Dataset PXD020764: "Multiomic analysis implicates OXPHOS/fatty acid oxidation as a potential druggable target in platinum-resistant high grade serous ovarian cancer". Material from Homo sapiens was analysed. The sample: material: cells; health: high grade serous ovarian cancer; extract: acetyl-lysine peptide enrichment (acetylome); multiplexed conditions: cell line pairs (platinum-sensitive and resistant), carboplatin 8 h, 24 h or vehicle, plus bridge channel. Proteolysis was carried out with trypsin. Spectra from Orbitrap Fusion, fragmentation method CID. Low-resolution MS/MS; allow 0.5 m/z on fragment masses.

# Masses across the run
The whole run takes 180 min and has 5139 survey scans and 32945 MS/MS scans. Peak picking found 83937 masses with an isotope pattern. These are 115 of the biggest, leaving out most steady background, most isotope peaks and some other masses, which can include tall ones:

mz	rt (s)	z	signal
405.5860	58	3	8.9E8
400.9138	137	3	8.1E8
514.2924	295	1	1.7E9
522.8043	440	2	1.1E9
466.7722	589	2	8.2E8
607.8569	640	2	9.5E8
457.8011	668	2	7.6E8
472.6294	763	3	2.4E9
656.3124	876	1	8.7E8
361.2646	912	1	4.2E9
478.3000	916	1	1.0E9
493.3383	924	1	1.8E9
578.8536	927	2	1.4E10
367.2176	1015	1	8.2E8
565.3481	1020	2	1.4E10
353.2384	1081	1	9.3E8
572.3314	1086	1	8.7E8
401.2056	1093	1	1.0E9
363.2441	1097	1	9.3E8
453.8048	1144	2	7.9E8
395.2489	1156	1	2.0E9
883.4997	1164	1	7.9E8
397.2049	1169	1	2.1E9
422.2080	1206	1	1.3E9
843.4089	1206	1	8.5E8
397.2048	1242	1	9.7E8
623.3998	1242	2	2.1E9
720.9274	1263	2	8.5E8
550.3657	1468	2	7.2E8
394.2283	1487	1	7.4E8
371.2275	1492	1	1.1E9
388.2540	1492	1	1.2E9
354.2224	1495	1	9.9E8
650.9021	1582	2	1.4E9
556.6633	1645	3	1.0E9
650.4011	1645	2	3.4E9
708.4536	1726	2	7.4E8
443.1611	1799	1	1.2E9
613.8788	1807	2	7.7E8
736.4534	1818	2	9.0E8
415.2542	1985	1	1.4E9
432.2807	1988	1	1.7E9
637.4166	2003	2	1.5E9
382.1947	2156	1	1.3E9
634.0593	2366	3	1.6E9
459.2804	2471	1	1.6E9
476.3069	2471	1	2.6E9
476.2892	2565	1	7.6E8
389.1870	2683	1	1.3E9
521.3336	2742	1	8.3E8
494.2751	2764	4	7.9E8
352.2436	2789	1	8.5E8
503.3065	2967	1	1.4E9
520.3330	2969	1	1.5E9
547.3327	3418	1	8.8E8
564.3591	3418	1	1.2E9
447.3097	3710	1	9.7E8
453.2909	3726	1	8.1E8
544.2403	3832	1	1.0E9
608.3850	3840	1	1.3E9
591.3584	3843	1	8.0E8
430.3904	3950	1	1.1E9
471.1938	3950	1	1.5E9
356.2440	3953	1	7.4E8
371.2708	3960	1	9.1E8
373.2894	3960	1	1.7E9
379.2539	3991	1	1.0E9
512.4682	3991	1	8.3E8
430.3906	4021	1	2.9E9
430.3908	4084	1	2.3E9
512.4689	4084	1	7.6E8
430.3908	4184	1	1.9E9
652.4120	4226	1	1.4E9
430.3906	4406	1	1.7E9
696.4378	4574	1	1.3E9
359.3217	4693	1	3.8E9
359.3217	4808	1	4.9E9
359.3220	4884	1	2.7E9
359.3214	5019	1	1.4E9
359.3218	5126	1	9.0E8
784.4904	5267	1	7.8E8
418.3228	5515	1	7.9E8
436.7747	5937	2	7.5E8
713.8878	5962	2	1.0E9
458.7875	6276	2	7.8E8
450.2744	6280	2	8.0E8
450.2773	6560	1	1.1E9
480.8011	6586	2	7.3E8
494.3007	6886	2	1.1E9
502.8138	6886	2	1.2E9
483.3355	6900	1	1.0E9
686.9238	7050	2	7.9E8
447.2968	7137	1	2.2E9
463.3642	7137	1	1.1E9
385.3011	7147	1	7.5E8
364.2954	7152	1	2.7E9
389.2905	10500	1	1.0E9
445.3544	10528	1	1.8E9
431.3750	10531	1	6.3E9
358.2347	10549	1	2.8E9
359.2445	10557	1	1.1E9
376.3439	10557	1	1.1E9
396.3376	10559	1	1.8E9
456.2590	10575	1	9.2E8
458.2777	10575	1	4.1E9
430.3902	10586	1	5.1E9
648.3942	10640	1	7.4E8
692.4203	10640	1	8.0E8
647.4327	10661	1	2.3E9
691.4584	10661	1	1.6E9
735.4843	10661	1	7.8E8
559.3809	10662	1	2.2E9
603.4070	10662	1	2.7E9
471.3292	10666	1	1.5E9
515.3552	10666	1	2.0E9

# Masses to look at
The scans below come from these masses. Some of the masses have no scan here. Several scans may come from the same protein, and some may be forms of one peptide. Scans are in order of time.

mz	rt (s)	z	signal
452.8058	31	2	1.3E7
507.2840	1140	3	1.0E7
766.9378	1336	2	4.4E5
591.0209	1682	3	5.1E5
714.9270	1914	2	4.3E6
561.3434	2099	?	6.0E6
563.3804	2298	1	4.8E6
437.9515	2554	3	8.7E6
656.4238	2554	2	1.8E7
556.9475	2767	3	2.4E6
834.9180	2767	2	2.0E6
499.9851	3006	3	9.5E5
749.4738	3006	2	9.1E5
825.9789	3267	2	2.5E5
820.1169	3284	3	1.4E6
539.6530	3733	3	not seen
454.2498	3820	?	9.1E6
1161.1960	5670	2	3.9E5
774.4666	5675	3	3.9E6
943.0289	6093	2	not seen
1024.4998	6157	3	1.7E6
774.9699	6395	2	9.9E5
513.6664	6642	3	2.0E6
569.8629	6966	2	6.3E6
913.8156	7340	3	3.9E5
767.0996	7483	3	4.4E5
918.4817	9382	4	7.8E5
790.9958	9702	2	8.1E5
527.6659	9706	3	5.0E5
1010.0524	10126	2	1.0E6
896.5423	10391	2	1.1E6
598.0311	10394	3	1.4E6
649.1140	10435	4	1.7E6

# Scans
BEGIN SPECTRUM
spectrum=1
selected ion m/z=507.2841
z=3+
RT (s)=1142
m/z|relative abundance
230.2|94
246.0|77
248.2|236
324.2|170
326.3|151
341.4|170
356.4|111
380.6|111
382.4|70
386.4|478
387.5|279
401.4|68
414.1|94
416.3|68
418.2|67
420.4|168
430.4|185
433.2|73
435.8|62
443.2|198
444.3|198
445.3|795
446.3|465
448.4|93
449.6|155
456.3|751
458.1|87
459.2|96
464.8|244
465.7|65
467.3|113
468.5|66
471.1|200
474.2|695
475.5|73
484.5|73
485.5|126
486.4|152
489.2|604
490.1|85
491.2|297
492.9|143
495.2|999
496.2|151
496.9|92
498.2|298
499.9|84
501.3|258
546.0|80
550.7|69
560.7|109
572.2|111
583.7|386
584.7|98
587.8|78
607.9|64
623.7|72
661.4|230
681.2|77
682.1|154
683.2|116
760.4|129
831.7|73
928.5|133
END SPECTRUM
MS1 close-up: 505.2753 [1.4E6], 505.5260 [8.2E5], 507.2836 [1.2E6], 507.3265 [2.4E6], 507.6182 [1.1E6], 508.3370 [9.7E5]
Annotated peaks: 420.4 y4, 491.2 y5, 246.0 y5^2, 661.4 y6, 416.3 y8^2, 928.5 y9, 464.8 y9^2, 495.2 b3, 248.2 b3^2, 430.4 b7^2, 550.7 b9^2, 607.9 b11^2, 474.2 y5-NH3, 467.3 a3, 760.4 y7 or b6, 496.2 b3 13C
Suggested sequence: [TMT6plex]-AGHPPAVK[Acetyl]AGGMR
Confidence in the match: near certain
Alternative assignments: none in contention
Protein: Death-associated protein 1 (DAP, P51397)

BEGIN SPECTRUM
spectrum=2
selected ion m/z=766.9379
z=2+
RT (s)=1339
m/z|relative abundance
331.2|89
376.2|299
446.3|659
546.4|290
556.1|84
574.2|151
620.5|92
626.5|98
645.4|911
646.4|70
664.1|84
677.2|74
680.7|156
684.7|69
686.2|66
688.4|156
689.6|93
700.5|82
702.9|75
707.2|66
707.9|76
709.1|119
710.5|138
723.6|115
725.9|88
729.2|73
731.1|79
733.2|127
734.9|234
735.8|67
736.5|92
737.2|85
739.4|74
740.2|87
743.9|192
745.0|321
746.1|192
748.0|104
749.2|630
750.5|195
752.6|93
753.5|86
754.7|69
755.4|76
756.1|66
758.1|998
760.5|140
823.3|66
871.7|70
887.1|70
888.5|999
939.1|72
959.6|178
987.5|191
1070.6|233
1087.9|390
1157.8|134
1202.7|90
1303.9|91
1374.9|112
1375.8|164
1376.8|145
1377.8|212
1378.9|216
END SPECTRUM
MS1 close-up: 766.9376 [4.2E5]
Annotated peaks: 376.2 y1, 760.5 y4, 888.5 y5, 959.6 y6, 1087.9 y7, 1202.7 y8, 331.2 b1, 446.3 b2, 574.2 b3, 987.5 b7, 1157.8 b8, 1070.6 y7-NH3, 556.1 b3-H2O, 755.4 b5-H2O, 546.4 y2 or a3, 645.4 y3 or b4, 758.1 precursor-H2O^2
Suggested sequence: [TMT6plex]-TDQAQDVK[Acetyl]K[TMT6plex]
Confidence in the match: near certain
Alternative assignments: none in contention
Protein: Signal recognition particle 9 kDa protein (SRP9, P49458)

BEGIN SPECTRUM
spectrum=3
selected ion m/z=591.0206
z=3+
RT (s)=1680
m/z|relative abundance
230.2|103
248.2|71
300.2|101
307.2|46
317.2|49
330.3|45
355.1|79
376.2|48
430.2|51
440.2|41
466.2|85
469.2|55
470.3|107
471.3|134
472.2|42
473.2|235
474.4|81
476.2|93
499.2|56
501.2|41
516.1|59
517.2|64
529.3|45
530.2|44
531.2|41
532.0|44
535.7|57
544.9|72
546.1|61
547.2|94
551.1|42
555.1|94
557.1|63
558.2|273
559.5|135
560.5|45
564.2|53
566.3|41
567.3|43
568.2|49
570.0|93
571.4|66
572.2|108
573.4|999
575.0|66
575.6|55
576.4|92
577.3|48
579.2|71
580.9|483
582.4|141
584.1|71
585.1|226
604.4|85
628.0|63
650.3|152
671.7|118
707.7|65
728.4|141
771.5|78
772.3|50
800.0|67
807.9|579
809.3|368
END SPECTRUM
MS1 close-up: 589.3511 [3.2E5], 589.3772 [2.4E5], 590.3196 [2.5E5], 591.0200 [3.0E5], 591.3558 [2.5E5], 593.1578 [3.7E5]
Annotated peaks: 376.2 y1, 473.2 y2, 628.0 y9^2, 671.7 y10^2, 728.4 y11^2, 317.2 b1, 430.2 b2, 517.2 b3, 604.4 b4, 572.2 b9^2, 650.3 b10^2, 466.2 b11^3, 474.4 y2 13C
Suggested sequence: [TMT6plex]-SLSSPPSSK[Acetyl]RPK[TMT6plex]
Confidence in the match: near certain
Alternative assignments: none in contention
Protein: Nuclear factor 1 B-type (NFIB, O00712)

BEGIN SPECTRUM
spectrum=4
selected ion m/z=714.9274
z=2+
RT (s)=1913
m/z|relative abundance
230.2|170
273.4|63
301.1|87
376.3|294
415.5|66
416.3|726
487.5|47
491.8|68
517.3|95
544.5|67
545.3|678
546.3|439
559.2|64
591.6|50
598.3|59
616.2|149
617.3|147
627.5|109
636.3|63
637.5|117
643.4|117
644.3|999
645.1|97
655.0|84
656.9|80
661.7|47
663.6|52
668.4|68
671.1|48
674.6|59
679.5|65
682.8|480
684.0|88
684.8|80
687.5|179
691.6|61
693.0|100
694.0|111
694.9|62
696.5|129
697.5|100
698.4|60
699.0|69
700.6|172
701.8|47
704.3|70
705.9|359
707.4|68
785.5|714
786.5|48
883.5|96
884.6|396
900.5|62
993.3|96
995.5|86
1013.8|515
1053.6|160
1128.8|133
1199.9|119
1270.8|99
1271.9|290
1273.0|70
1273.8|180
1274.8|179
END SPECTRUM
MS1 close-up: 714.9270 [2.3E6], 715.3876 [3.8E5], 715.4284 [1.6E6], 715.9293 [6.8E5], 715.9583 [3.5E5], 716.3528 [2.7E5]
Annotated peaks: 376.3 y1, 785.5 y5, 884.6 y6, 1013.8 y7, 1128.8 y8, 301.1 b1, 416.3 b2, 545.3 b3, 644.3 b4, 883.5 b7, 1053.6 b8, 273.4 a1, 517.3 a3, 705.9 precursor-H2O^2, 786.5 y5 13C
Suggested sequence: [TMT6plex]-ADEVAPAK[Acetyl]K[TMT6plex]
Confidence in the match: near certain
Alternative assignments: none in contention
Protein: ATP-citrate synthase (ACLY, P53396)

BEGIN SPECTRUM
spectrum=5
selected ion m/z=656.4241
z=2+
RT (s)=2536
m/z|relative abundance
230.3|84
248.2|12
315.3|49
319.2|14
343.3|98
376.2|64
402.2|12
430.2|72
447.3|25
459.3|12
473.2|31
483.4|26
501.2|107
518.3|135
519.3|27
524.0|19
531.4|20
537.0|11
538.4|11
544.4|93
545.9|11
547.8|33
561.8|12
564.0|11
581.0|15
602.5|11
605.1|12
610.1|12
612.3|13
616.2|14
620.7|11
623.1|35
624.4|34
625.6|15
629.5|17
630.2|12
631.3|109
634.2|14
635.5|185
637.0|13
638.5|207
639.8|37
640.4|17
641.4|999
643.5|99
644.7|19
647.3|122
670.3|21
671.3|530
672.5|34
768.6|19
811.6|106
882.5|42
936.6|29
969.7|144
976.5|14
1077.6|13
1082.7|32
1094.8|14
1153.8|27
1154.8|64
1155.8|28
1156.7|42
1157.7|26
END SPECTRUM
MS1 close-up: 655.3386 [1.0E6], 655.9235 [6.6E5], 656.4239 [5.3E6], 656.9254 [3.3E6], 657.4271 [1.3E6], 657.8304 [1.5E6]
Annotated peaks: 376.2 y1, 447.3 y2, 544.4 y3, 641.4 y4, 811.6 y5, 882.5 y6, 969.7 y7, 343.3 b1, 501.2 b3, 671.3 b4, 936.6 b7, 624.4 y4-NH3, 483.4 b3-H2O, 315.3 a1, 473.2 a3, 643.5 a4, 647.3 precursor-H2O^2, 625.6 y4-NH3 13C, 672.5 b4 13C
Suggested sequence: [TMT6plex]-LSAK[Acetyl]PPAK[TMT6plex]
Confidence in the match: near certain
Alternative assignments: none in contention
Protein: Non-histone chromosomal protein HMG-14 (HMGN1, P05114)

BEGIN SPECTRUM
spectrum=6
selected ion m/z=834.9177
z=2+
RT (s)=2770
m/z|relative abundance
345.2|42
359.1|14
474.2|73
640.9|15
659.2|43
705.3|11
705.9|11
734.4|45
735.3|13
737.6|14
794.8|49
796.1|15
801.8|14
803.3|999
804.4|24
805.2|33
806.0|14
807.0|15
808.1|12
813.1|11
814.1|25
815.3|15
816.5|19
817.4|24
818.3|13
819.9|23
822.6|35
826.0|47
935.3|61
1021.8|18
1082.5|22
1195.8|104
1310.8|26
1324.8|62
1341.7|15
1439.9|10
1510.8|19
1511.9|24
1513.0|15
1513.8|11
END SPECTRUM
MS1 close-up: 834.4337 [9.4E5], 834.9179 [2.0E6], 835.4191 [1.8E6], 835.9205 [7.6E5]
Annotated peaks: 345.2 y2, 734.4 y5, 1310.8 y11, 935.3 b7, 1082.5 b8, 1324.8 b10, 1195.8 y10 or b9, 826.0 precursor-H2O^2
Suggested sequence: [TMT6plex]-EDSSSAEFLEK[Acetyl]R
Confidence in the match: near certain
Alternative assignments: none in contention
Protein: Sorting nexin-1 (SNX1, Q13596)

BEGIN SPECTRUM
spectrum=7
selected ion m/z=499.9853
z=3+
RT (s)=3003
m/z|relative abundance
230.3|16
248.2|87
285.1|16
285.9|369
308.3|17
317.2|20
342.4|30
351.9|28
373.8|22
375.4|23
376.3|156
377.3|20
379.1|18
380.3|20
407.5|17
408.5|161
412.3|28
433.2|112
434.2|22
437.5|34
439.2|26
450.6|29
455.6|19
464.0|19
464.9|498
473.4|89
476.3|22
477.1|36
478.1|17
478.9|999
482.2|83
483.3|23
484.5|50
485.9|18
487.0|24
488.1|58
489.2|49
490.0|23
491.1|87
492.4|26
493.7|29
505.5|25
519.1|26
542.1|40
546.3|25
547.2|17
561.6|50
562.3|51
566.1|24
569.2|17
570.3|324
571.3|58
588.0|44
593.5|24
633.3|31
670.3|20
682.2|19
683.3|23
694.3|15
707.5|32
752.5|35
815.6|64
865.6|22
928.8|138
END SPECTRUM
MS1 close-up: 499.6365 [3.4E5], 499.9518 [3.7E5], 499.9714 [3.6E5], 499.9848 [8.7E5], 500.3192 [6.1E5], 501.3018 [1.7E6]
Annotated peaks: 376.3 y1, 473.4 y2, 570.3 y3, 505.5 y7^2, 815.6 b6, 408.5 b6^2, 928.8 b7, 464.9 b7^2, 377.3 y1 13C, 571.3 y3 13C
Suggested sequence: [TMT6plex]-TGTVGK[Acetyl]LPPK[TMT6plex]
Confidence in the match: near certain
Alternative assignments: none in contention
Protein: Kanadaptin (SLC4A1AP, Q9BWU0)

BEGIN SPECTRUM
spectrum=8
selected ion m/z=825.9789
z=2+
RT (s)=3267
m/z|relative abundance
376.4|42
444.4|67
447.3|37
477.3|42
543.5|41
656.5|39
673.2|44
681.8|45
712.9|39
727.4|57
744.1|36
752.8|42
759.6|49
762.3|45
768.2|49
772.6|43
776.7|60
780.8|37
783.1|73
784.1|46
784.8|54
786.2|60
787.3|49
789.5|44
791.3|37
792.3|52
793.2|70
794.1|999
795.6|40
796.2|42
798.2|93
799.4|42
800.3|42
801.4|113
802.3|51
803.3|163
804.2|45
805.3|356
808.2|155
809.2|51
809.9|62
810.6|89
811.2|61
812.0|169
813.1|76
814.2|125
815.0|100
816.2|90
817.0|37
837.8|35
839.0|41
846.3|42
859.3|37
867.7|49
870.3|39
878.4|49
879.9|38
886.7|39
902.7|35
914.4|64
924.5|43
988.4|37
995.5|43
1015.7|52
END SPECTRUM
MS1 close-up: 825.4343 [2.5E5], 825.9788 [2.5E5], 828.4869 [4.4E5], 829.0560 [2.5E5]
Annotated peaks: 376.4 y1, 867.7 y5, 924.5 y6, 444.4 b2, 543.5 b3, 656.5 b4
Suggested sequence: [TMT6plex]-VDVIAGSSK[Acetyl]M[Oxidation]K[TMT6plex]
Confidence in the match: very likely
Alternative assignments: none in contention
Protein: Bromodomain-containing protein 4 (BRD4, O60885)

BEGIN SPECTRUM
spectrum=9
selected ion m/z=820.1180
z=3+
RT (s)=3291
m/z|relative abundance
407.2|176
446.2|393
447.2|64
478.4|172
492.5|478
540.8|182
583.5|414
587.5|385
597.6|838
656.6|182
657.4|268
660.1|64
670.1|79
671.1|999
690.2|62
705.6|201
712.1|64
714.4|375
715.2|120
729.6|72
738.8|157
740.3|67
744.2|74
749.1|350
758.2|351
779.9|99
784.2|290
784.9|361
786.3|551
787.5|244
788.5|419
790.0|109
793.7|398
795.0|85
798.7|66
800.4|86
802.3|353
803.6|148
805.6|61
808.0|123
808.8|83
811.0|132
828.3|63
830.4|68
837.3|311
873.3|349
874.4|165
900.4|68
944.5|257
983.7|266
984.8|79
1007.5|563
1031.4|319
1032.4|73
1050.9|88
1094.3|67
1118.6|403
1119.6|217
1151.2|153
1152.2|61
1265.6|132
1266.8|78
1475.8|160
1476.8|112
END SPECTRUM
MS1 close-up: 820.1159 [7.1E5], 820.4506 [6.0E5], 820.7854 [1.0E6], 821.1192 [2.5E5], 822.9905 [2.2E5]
Annotated peaks: 446.2 y4, 786.3 y7, 873.3 y8, 944.5 y9, 1031.4 y10, 1118.6 y11, 1265.6 y12, 690.2 y13^2, 1475.8 y14, 738.8 y14^2, 587.5 b1, 407.2 b3^2, 983.7 b4, 492.5 b4^2, 540.8 b5^2, 597.6 b6^2, 671.1 b7^2, 714.4 b8^2, 758.2 b9^2, 793.7 b10^2, 837.3 b11^2, 1007.5 b14^2, 1050.9 b15^2, 1094.3 b16^2, 729.6 y14-H2O^2, 749.1 b9-H2O^2, 447.2 y4 13C, 874.4 y8 13C, 984.8 b4 13C, 1032.4 y10 13C, 1119.6 y11 13C, 1476.8 y14 13C
Suggested sequence: [TMT6plex]-K[TMT6plex]PEK[Acetyl]PLFSSASPQDSSPR
Confidence in the match: near certain
Alternative assignments: none in contention
Protein: Nuclear factor 1 B-type (NFIB, O00712)

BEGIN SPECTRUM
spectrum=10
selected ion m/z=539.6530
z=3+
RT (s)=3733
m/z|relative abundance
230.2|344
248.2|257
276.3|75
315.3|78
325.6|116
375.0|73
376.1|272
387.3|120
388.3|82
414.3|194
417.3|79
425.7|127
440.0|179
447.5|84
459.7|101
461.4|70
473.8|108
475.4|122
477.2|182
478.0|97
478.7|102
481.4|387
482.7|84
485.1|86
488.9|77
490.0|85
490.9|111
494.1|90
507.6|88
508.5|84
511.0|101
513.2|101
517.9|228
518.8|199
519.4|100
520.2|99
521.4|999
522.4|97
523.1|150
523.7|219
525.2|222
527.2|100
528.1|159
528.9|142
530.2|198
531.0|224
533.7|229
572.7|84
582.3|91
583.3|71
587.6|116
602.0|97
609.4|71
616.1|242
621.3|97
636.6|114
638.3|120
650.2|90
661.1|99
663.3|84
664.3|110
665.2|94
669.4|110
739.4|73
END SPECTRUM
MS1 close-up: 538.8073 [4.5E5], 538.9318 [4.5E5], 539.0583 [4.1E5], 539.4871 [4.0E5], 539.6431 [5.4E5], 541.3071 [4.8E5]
Annotated peaks: 525.2 y4, 739.4 y6, 276.3 b3^2, 440.0 b6^2, 481.4 b7-H2O^2, 315.3 a1, 638.3 y5 or y11^2
Suggested sequence: [TMT6plex]-LHAVVETLVNHR
Confidence in the match: very likely
Alternative assignments: none in contention
Protein: Sorting nexin-1 (SNX1, Q13596)

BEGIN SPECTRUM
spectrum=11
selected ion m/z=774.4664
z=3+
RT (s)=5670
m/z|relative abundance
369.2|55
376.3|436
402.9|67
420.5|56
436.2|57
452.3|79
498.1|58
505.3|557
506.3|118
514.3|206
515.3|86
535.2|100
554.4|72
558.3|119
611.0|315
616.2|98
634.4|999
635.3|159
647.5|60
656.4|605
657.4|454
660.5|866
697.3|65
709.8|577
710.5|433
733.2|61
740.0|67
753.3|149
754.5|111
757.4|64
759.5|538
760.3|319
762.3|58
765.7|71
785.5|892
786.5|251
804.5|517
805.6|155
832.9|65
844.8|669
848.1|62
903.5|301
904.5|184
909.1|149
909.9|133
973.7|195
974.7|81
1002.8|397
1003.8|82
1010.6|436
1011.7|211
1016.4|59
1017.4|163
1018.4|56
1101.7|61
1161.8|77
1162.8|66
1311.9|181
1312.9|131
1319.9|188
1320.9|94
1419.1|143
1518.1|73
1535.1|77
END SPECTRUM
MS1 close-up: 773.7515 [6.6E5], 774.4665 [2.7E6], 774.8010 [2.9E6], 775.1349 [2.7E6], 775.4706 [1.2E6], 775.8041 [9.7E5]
Annotated peaks: 376.3 y1, 505.3 y2, 634.4 y3, 804.5 y4, 402.9 y4^2, 903.5 y5, 452.3 y5^2, 1101.7 y7, 1311.9 y9, 656.4 y9^2, 832.9 y12^2, 558.3 b4, 785.5 b6, 1010.6 b8, 554.4 b9^2, 611.0 b10^2, 1319.9 b11, 660.5 b11^2, 709.8 b12^2, 759.5 b13^2, 844.8 b14^2, 909.1 b15^2, 973.7 b16^2, 647.5 y9-H2O^2, 757.4 a6, 506.3 y2 13C, 635.3 y3 13C, 786.5 b6 13C, 805.6 y4 13C, 904.5 y5 13C, 1011.7 b8 13C, 1312.9 y9 13C, 1320.9 b11 13C
Suggested sequence: [TMT6plex]-AASVVQPQPLVVVK[Acetyl]EEK[TMT6plex]
Confidence in the match: near certain
Alternative assignments: none in contention
Protein: Bromodomain-containing protein 4 (BRD4, O60885)

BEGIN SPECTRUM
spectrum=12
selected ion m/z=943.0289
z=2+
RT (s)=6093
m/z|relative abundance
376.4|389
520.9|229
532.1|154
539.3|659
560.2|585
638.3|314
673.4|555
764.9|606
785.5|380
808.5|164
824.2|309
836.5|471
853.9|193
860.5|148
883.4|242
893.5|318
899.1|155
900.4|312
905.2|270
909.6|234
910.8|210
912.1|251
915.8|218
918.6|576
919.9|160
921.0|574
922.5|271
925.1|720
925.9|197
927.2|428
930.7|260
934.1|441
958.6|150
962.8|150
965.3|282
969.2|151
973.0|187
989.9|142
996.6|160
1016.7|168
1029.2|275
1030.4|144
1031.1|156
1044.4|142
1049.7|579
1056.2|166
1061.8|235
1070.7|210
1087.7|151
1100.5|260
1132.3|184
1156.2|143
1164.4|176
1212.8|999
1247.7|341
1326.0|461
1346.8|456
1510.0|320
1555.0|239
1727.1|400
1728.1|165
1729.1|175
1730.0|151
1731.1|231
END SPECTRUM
Annotated peaks: 376.4 y1, 539.3 y2, 638.3 y3, 785.5 y4, 1049.7 y6, 1212.8 y7, 1326.0 y8, 1555.0 y10, 560.2 b3, 673.4 b4, 836.5 b5, 1100.5 b7, 1247.7 b8, 1346.8 b9, 1510.0 b10, 808.5 a5, 909.6 a6, 934.1 precursor-H2O^2
Suggested sequence: [TMT6plex]-TTQIYTYFVYK[TMT6plex]
Confidence in the match: near certain
Alternative assignments: none in contention
Protein: Translocation protein SEC63 homolog (SEC63, Q9UGP8)

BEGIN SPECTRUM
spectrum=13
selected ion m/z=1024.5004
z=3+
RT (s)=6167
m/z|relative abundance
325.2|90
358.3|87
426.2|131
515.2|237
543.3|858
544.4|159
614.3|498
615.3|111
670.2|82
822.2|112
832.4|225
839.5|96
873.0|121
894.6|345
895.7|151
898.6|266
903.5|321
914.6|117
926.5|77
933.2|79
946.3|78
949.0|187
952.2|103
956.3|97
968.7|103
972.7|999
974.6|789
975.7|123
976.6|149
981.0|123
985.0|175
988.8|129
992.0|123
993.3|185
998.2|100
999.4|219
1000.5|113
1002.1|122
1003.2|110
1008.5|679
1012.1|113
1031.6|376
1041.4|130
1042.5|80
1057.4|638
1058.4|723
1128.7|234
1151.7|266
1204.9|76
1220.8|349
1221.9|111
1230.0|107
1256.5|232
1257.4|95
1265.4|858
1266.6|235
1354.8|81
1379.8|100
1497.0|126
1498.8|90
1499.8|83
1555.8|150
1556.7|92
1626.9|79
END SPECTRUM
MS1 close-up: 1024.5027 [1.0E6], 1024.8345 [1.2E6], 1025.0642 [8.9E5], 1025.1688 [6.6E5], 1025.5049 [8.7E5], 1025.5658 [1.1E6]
Annotated peaks: 543.3 y5, 614.3 y6, 1057.4 y10, 832.4 b6, 903.5 b7, 974.6 b8, 1031.6 b9, 1354.8 b12, 1230.0 b23^2, 1265.4 b24^2, 1012.1 y20-H2O^2, 1220.8 b23-H2O^2, 972.7 y19^2 or b18^2, 1128.7 y11 or b10, 544.4 y5 13C, 615.3 y6 13C, 975.7 b8 13C
Suggested sequence: [TMT6plex]-TEDSGLAAGPPEAAGENFAPC[Carbamidomethyl]SVAPGK[Acetyl]SL
Confidence in the match: very likely
Alternative assignments: none in contention
Protein: FLYWCH family member 2 (FLYWCH2, Q96CP2)

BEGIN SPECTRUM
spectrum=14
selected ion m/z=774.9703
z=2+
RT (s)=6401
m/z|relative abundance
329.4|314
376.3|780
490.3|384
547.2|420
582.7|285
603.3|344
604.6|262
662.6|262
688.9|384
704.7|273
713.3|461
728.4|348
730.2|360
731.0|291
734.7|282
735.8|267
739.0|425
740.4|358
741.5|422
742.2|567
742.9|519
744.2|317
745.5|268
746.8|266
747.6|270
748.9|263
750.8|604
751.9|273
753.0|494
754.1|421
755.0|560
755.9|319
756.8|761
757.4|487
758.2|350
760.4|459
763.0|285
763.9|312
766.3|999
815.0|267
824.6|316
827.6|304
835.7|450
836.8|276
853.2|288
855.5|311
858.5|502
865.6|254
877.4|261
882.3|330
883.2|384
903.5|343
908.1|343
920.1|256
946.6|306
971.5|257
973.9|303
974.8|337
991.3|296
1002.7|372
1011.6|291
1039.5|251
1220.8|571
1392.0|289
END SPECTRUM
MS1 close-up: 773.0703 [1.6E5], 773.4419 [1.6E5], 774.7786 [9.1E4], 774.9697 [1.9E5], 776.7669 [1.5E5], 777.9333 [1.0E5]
Annotated peaks: 376.3 y1, 490.3 y2, 603.3 y3, 903.5 y5, 1002.7 y6, 1220.8 y8, 329.4 b1, 547.2 b3, 760.4 b5, 946.6 b6, 766.3 precursor-H2O^2
Suggested sequence: [TMT6plex]-VAFVNWINK[TMT6plex]
Confidence in the match: near certain
Alternative assignments: none in contention
Protein: Plastin-1 (PLS1, Q14651)

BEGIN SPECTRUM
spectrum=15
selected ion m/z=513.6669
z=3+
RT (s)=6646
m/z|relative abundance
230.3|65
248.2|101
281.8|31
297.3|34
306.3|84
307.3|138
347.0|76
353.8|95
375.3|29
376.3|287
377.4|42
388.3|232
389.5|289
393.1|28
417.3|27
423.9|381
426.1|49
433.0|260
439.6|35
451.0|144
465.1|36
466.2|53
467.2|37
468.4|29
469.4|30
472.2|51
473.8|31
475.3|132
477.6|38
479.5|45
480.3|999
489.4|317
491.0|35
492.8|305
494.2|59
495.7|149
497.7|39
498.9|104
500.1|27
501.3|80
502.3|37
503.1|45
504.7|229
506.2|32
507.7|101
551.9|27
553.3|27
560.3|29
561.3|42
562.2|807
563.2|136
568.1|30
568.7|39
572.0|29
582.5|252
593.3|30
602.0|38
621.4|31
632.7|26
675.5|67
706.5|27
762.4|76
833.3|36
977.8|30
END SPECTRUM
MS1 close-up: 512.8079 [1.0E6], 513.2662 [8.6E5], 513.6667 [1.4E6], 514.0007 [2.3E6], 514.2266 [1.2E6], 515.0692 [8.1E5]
Annotated peaks: 376.3 y1, 562.2 y2, 675.5 y3, 762.4 y4, 417.3 y5^2, 473.8 y6^2, 480.3 b2, 706.5 b4, 353.8 b4^2, 389.5 b5^2, 433.0 b6^2, 977.8 b7, 489.4 b7^2, 582.5 b8^2, 423.9 b6-H2O^2, 507.7 precursor-H2O^3, 377.4 y1 13C, 563.2 y2 13C
Suggested sequence: [TMT6plex]-LHLLASLWK[TMT6plex]
Confidence in the match: near certain
Alternative assignments: none in contention
Protein: 3'-5' exoribonuclease HELZ2 (HELZ2, Q9BYK8)

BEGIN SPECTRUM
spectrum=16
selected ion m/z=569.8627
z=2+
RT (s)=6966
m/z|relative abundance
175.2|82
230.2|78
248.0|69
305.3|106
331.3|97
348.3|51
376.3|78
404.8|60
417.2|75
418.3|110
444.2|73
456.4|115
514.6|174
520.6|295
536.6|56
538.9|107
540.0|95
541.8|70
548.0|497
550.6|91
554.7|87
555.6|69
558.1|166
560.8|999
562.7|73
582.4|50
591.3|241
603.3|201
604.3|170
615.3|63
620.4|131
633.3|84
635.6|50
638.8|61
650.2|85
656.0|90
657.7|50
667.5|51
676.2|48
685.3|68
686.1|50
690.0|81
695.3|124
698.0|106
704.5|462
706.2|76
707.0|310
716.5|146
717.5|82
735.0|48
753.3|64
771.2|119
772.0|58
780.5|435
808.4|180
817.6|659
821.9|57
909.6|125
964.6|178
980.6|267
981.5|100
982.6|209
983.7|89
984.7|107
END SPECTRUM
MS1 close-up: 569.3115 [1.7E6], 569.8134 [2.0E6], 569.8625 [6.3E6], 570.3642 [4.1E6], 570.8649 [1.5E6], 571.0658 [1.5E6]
Annotated peaks: 175.2 y1, 548.0 y4, 695.3 y5, 348.3 y5^2, 808.4 y6, 404.8 y6^2, 331.3 b1, 444.2 b2, 591.3 b3, 704.5 b4, 817.6 b5, 964.6 b6, 417.2 y3-H2O, 560.8 precursor-H2O^2
Suggested sequence: [TMT6plex]-TLFILFR
Confidence in the match: near certain
Alternative assignments: none in contention
Protein: Zinc finger CCHC domain-containing protein 3 (ZCCHC3, Q9NUD5)

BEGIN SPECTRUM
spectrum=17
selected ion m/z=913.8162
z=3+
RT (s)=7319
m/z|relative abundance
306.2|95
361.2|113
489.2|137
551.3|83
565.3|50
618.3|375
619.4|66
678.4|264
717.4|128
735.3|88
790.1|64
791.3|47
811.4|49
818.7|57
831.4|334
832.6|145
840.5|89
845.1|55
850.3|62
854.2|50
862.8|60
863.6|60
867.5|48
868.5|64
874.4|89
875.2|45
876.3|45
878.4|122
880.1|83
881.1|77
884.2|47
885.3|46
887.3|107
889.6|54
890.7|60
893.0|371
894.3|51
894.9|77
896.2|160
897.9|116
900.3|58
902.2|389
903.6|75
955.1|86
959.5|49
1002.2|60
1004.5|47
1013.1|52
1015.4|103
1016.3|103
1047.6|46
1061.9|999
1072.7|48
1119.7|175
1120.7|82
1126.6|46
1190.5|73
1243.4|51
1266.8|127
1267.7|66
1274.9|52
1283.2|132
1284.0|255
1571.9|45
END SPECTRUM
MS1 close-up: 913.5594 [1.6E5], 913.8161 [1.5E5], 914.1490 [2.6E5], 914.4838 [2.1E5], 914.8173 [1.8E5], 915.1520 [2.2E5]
Annotated peaks: 361.2 y2, 489.2 y3, 618.3 y4, 717.4 y5, 831.4 y6, 1015.4 y8, 565.3 b3, 678.4 b4, 735.3 b5, 1119.7 b9, 1266.8 b10, 1061.9 b19^2, 1283.2 b22^2, 854.2 b15-H2O^2, 902.2 y7 or y16-H2O^2, 619.4 y4 13C, 1120.7 b9 13C, 1267.7 b10 13C
Suggested sequence: [TMT6plex]-ATYIGPSTVFGSSGK[Acetyl]LANVEQWR
Confidence in the match: near certain
Alternative assignments: none in contention
Protein: Protein HIRA (HIRA, P54198)

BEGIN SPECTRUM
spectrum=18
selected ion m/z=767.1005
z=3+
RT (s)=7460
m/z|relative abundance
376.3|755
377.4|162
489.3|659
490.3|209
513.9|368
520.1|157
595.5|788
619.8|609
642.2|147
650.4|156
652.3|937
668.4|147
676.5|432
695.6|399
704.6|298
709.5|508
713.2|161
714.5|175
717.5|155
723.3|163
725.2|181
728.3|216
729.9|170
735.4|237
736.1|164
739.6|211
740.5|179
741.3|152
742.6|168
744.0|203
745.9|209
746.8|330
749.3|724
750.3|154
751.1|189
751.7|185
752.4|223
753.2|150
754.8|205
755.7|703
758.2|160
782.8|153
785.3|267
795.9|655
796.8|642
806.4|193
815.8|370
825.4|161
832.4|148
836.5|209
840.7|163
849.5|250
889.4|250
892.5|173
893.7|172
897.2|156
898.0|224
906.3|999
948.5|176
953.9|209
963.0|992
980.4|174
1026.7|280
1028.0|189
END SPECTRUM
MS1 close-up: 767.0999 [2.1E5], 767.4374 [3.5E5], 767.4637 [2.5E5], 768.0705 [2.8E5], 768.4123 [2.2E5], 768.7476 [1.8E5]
Annotated peaks: 376.3 y1, 489.3 y2, 709.5 y4, 1026.7 b6, 595.5 b7^2, 695.6 b9^2, 752.4 b10^2, 795.9 b11^2, 906.3 b13^2, 963.0 b14^2, 892.5 y6-H2O, 652.3 y3 or b8^2, 377.4 y1 13C, 490.3 y2 13C
Suggested sequence: [TMT6plex]-QQQWLLYLSNSGYLK[TMT6plex]
Confidence in the match: near certain
Alternative assignments: none in contention
Protein: Nuclear pore complex protein Nup205 (NUP205, Q92621)

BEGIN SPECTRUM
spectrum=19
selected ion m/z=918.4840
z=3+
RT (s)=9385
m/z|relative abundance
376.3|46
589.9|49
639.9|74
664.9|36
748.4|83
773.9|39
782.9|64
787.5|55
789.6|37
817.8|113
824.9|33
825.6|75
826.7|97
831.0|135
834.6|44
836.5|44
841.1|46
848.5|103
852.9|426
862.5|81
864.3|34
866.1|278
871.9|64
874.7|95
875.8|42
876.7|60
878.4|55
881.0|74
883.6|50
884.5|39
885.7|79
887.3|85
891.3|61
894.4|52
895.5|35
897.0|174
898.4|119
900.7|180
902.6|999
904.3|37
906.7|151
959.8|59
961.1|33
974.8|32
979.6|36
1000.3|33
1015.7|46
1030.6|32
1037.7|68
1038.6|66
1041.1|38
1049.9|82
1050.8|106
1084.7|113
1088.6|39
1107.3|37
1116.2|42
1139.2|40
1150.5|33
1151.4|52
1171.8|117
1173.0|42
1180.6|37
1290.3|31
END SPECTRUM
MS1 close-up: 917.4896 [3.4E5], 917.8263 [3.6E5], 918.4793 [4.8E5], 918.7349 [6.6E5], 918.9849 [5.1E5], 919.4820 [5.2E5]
Annotated peaks: 787.5 y7, 900.7 y8, 1084.7 y10, 1171.8 y11, 852.9 b5, 1015.7 b6, 748.4 b10^2, 1290.3 b21^2, 826.7 b12-H2O^2, 1173.0 y11 13C
Suggested sequence: [TMT6plex]-FEQAFYTYDTSSPSILTLTAIR
Confidence in the match: toss-up
Alternative assignments: none in contention
Protein: BOS complex subunit NOMO1 (NOMO1, Q15155) (or a close relative), if the peptide is right

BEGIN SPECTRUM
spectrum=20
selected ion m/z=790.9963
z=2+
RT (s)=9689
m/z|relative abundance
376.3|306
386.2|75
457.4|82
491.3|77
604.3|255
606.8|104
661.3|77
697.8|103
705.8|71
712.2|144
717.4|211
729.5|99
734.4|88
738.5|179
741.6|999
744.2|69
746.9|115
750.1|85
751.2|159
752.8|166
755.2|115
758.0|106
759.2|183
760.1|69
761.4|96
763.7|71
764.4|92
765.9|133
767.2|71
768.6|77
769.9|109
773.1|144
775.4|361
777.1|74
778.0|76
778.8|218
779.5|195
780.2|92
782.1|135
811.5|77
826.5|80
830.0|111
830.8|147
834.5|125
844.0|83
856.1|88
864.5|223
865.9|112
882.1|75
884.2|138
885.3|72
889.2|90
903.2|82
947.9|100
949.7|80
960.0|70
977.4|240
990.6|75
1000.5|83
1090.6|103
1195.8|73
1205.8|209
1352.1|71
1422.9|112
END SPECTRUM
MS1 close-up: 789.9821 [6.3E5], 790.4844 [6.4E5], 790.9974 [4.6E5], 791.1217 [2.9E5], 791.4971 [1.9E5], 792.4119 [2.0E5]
Annotated peaks: 376.3 y1, 491.3 y2, 751.2 y4, 864.5 y5, 1195.8 y8, 386.2 b2, 457.4 b3, 717.4 b5, 1090.6 b8, 1205.8 b9, 734.4 y4-NH3, 604.3 b4 or y3, 977.4 y6 or b7, 782.1 precursor-H2O^2
Suggested sequence: [TMT6plex]-GVAFILFLDK[TMT6plex]
Confidence in the match: near certain
Alternative assignments: none in contention
Protein: Zinc finger CCHC-type and RNA-binding motif-containing protein 1 (ZCRB1, Q8TBF4)

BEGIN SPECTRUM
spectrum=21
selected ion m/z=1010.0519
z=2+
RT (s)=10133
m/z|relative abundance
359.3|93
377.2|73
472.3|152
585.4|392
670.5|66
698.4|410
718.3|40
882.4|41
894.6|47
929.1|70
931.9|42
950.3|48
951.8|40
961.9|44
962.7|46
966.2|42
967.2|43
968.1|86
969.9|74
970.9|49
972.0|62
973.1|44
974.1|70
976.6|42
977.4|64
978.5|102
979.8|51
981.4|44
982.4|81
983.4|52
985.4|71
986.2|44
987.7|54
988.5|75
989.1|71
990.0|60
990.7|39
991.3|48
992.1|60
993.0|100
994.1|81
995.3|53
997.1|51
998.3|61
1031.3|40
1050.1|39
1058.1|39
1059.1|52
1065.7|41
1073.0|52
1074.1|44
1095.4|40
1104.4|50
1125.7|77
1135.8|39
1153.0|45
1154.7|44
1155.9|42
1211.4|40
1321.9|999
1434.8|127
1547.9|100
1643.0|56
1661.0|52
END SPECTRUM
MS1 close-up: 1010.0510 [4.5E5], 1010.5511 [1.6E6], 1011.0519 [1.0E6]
Annotated peaks: 377.2 y3, 978.5 y8, 1125.7 y9, 1321.9 y11, 1434.8 y12, 1547.9 y13, 1661.0 y14, 359.3 b1, 472.3 b2, 585.4 b3, 698.4 b4, 894.6 b6, 670.5 a4
Suggested sequence: [TMT6plex]-EILIPVFK[Acetyl]NMADAMR
Confidence in the match: near certain
Alternative assignments: none in contention
Protein: ATP-citrate synthase (ACLY, P53396)

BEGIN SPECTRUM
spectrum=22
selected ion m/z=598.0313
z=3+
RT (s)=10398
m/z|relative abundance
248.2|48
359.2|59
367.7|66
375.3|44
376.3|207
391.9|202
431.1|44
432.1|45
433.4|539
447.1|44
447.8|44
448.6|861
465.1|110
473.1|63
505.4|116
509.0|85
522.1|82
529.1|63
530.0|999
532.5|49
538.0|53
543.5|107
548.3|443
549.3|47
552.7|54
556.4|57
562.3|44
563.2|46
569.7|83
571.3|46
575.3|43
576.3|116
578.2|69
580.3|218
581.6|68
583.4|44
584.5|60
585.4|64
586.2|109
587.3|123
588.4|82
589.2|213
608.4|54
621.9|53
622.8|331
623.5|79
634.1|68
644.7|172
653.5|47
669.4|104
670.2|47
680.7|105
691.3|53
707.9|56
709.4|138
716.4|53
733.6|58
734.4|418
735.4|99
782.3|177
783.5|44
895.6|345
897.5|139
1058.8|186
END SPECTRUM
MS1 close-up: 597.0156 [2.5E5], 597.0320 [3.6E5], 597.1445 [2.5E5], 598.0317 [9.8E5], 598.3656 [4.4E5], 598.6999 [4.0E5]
Annotated peaks: 376.3 y1, 433.4 y2, 548.3 y3, 734.4 y4, 897.5 y5, 562.3 y7^2, 669.4 b5, 782.3 b6, 391.9 b6^2, 895.6 b7, 448.6 b7^2, 1058.8 b8, 530.0 b8^2, 622.8 b9^2, 680.7 b10^2, 709.4 b11^2, 716.4 y4-H2O, 549.3 y3 13C, 670.2 b5 13C, 735.4 y4 13C, 783.5 b6 13C
Suggested sequence: [TMT6plex]-GLVAVLLYWDGK[TMT6plex]
Confidence in the match: near certain
Alternative assignments: none in contention
Protein: Nuclear pore complex protein Nup205 (NUP205, Q92621)

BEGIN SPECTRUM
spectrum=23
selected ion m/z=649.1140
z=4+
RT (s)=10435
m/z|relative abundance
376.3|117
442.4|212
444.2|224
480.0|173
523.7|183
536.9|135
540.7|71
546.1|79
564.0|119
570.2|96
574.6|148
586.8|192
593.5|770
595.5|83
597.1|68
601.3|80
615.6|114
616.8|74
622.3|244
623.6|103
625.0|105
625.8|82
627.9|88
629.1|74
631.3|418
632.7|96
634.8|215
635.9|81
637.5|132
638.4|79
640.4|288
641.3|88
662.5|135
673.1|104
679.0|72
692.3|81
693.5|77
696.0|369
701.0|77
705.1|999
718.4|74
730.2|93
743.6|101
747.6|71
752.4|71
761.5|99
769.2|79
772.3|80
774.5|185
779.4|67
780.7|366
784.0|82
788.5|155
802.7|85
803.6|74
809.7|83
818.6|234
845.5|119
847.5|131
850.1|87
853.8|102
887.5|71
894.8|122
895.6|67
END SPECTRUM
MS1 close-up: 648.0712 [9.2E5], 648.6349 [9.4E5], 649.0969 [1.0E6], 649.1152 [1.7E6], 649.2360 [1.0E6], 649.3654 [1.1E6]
Annotated peaks: 376.3 y1, 631.3 y8^2, 705.1 y9^2, 761.5 y10^2, 818.6 y11^2, 788.5 b5, 887.5 b6, 593.5 b9^2, 774.5 b12^2, 696.0 y9-H2O^2
Suggested sequence: [TMT6plex]-LNLAFVANLFNTYPC[Carbamidomethyl]LHK[TMT6plex]
Confidence in the match: near certain
Alternative assignments: none in contention
Protein: Plastin-1 (PLS1, Q14651)

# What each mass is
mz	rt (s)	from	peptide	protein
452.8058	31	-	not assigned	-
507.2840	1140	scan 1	[TMT6plex]-AGHPPAVK[Acetyl]AGGMR	DAP
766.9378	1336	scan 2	[TMT6plex]-TDQAQDVK[Acetyl]K[TMT6plex]	SRP9
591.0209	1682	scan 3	[TMT6plex]-SLSSPPSSK[Acetyl]RPK[TMT6plex]	NFIB
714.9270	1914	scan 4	[TMT6plex]-ADEVAPAK[Acetyl]K[TMT6plex]	ACLY
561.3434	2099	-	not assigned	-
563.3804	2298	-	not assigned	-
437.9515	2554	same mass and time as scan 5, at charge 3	[TMT6plex]-LSAK[Acetyl]PPAK[TMT6plex]	HMGN1
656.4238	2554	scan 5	[TMT6plex]-LSAK[Acetyl]PPAK[TMT6plex]	HMGN1
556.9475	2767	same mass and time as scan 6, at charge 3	[TMT6plex]-EDSSSAEFLEK[Acetyl]R	SNX1
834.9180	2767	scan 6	[TMT6plex]-EDSSSAEFLEK[Acetyl]R	SNX1
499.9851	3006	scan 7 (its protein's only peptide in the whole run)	[TMT6plex]-TGTVGK[Acetyl]LPPK[TMT6plex]	SLC4A1AP (rests on one peptide)
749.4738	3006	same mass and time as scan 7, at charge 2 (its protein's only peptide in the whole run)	[TMT6plex]-TGTVGK[Acetyl]LPPK[TMT6plex]	SLC4A1AP (rests on one peptide)
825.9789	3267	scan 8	[TMT6plex]-VDVIAGSSK[Acetyl]M[Oxidation]K[TMT6plex]	BRD4
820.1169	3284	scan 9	[TMT6plex]-K[TMT6plex]PEK[Acetyl]PLFSSASPQDSSPR	NFIB
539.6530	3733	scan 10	[TMT6plex]-LHAVVETLVNHR	SNX1
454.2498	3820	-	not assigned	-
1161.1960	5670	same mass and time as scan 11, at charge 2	[TMT6plex]-AASVVQPQPLVVVK[Acetyl]EEK[TMT6plex]	BRD4
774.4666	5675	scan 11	[TMT6plex]-AASVVQPQPLVVVK[Acetyl]EEK[TMT6plex]	BRD4
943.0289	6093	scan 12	[TMT6plex]-TTQIYTYFVYK[TMT6plex]	SEC63
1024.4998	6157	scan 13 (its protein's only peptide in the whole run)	[TMT6plex]-TEDSGLAAGPPEAAGENFAPC[Carbamidomethyl]SVAPGK[Acetyl]SL	FLYWCH2 (rests on one peptide)
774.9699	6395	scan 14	[TMT6plex]-VAFVNWINK[TMT6plex]	PLS1
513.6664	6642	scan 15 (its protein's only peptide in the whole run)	[TMT6plex]-LHLLASLWK[TMT6plex]	HELZ2 (rests on one peptide)
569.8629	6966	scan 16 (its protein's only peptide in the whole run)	[TMT6plex]-TLFILFR	ZCCHC3 (rests on one peptide)
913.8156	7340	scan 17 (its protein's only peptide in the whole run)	[TMT6plex]-ATYIGPSTVFGSSGK[Acetyl]LANVEQWR	HIRA (rests on one peptide)
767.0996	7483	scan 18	[TMT6plex]-QQQWLLYLSNSGYLK[TMT6plex]	NUP205
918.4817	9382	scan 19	[TMT6plex]-FEQAFYTYDTSSPSILTLTAIR (uncertain)	NOMO1 (or a close relative), if the peptide is right
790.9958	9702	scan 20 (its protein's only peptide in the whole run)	[TMT6plex]-GVAFILFLDK[TMT6plex]	ZCRB1 (rests on one peptide)
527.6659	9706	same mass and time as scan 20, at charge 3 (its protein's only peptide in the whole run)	[TMT6plex]-GVAFILFLDK[TMT6plex]	ZCRB1 (rests on one peptide)
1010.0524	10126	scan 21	[TMT6plex]-EILIPVFK[Acetyl]NMADAMR	ACLY
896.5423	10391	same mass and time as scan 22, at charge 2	[TMT6plex]-GLVAVLLYWDGK[TMT6plex]	NUP205
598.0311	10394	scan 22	[TMT6plex]-GLVAVLLYWDGK[TMT6plex]	NUP205
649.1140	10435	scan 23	[TMT6plex]-LNLAFVANLFNTYPC[Carbamidomethyl]LHK[TMT6plex]	PLS1

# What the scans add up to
- Scans 3 and 9: 2 peptides of Nuclear factor 1 B-type (NFIB, O00712). These scans cover residues 262-273 and 318-335 of its 420 residues.
- Scans 4 and 21: 2 peptides of ATP-citrate synthase (ACLY, P53396). These scans cover residues 461-469 and 547-561 of its 1101 residues.
- Scans 6 and 10: 2 peptides of Sorting nexin-1 (SNX1, Q13596). These scans cover residues 227-238 and 326-337 of its 522 residues.
- Scans 8 and 11: 2 peptides of Bromodomain-containing protein 4 (BRD4, O60885). These scans cover residues 686-696 and 1098-1114 of its 1362 residues.
- Scans 14 and 23: 2 peptides of Plastin-1 (PLS1, Q14651). These scans cover residues 126-134 and 363-380 of its 629 residues.
- Scans 18 and 22: 2 peptides of Nuclear pore complex protein Nup205 (NUP205, Q92621). These scans cover residues 128-139 and 1509-1523 of its 2012 residues.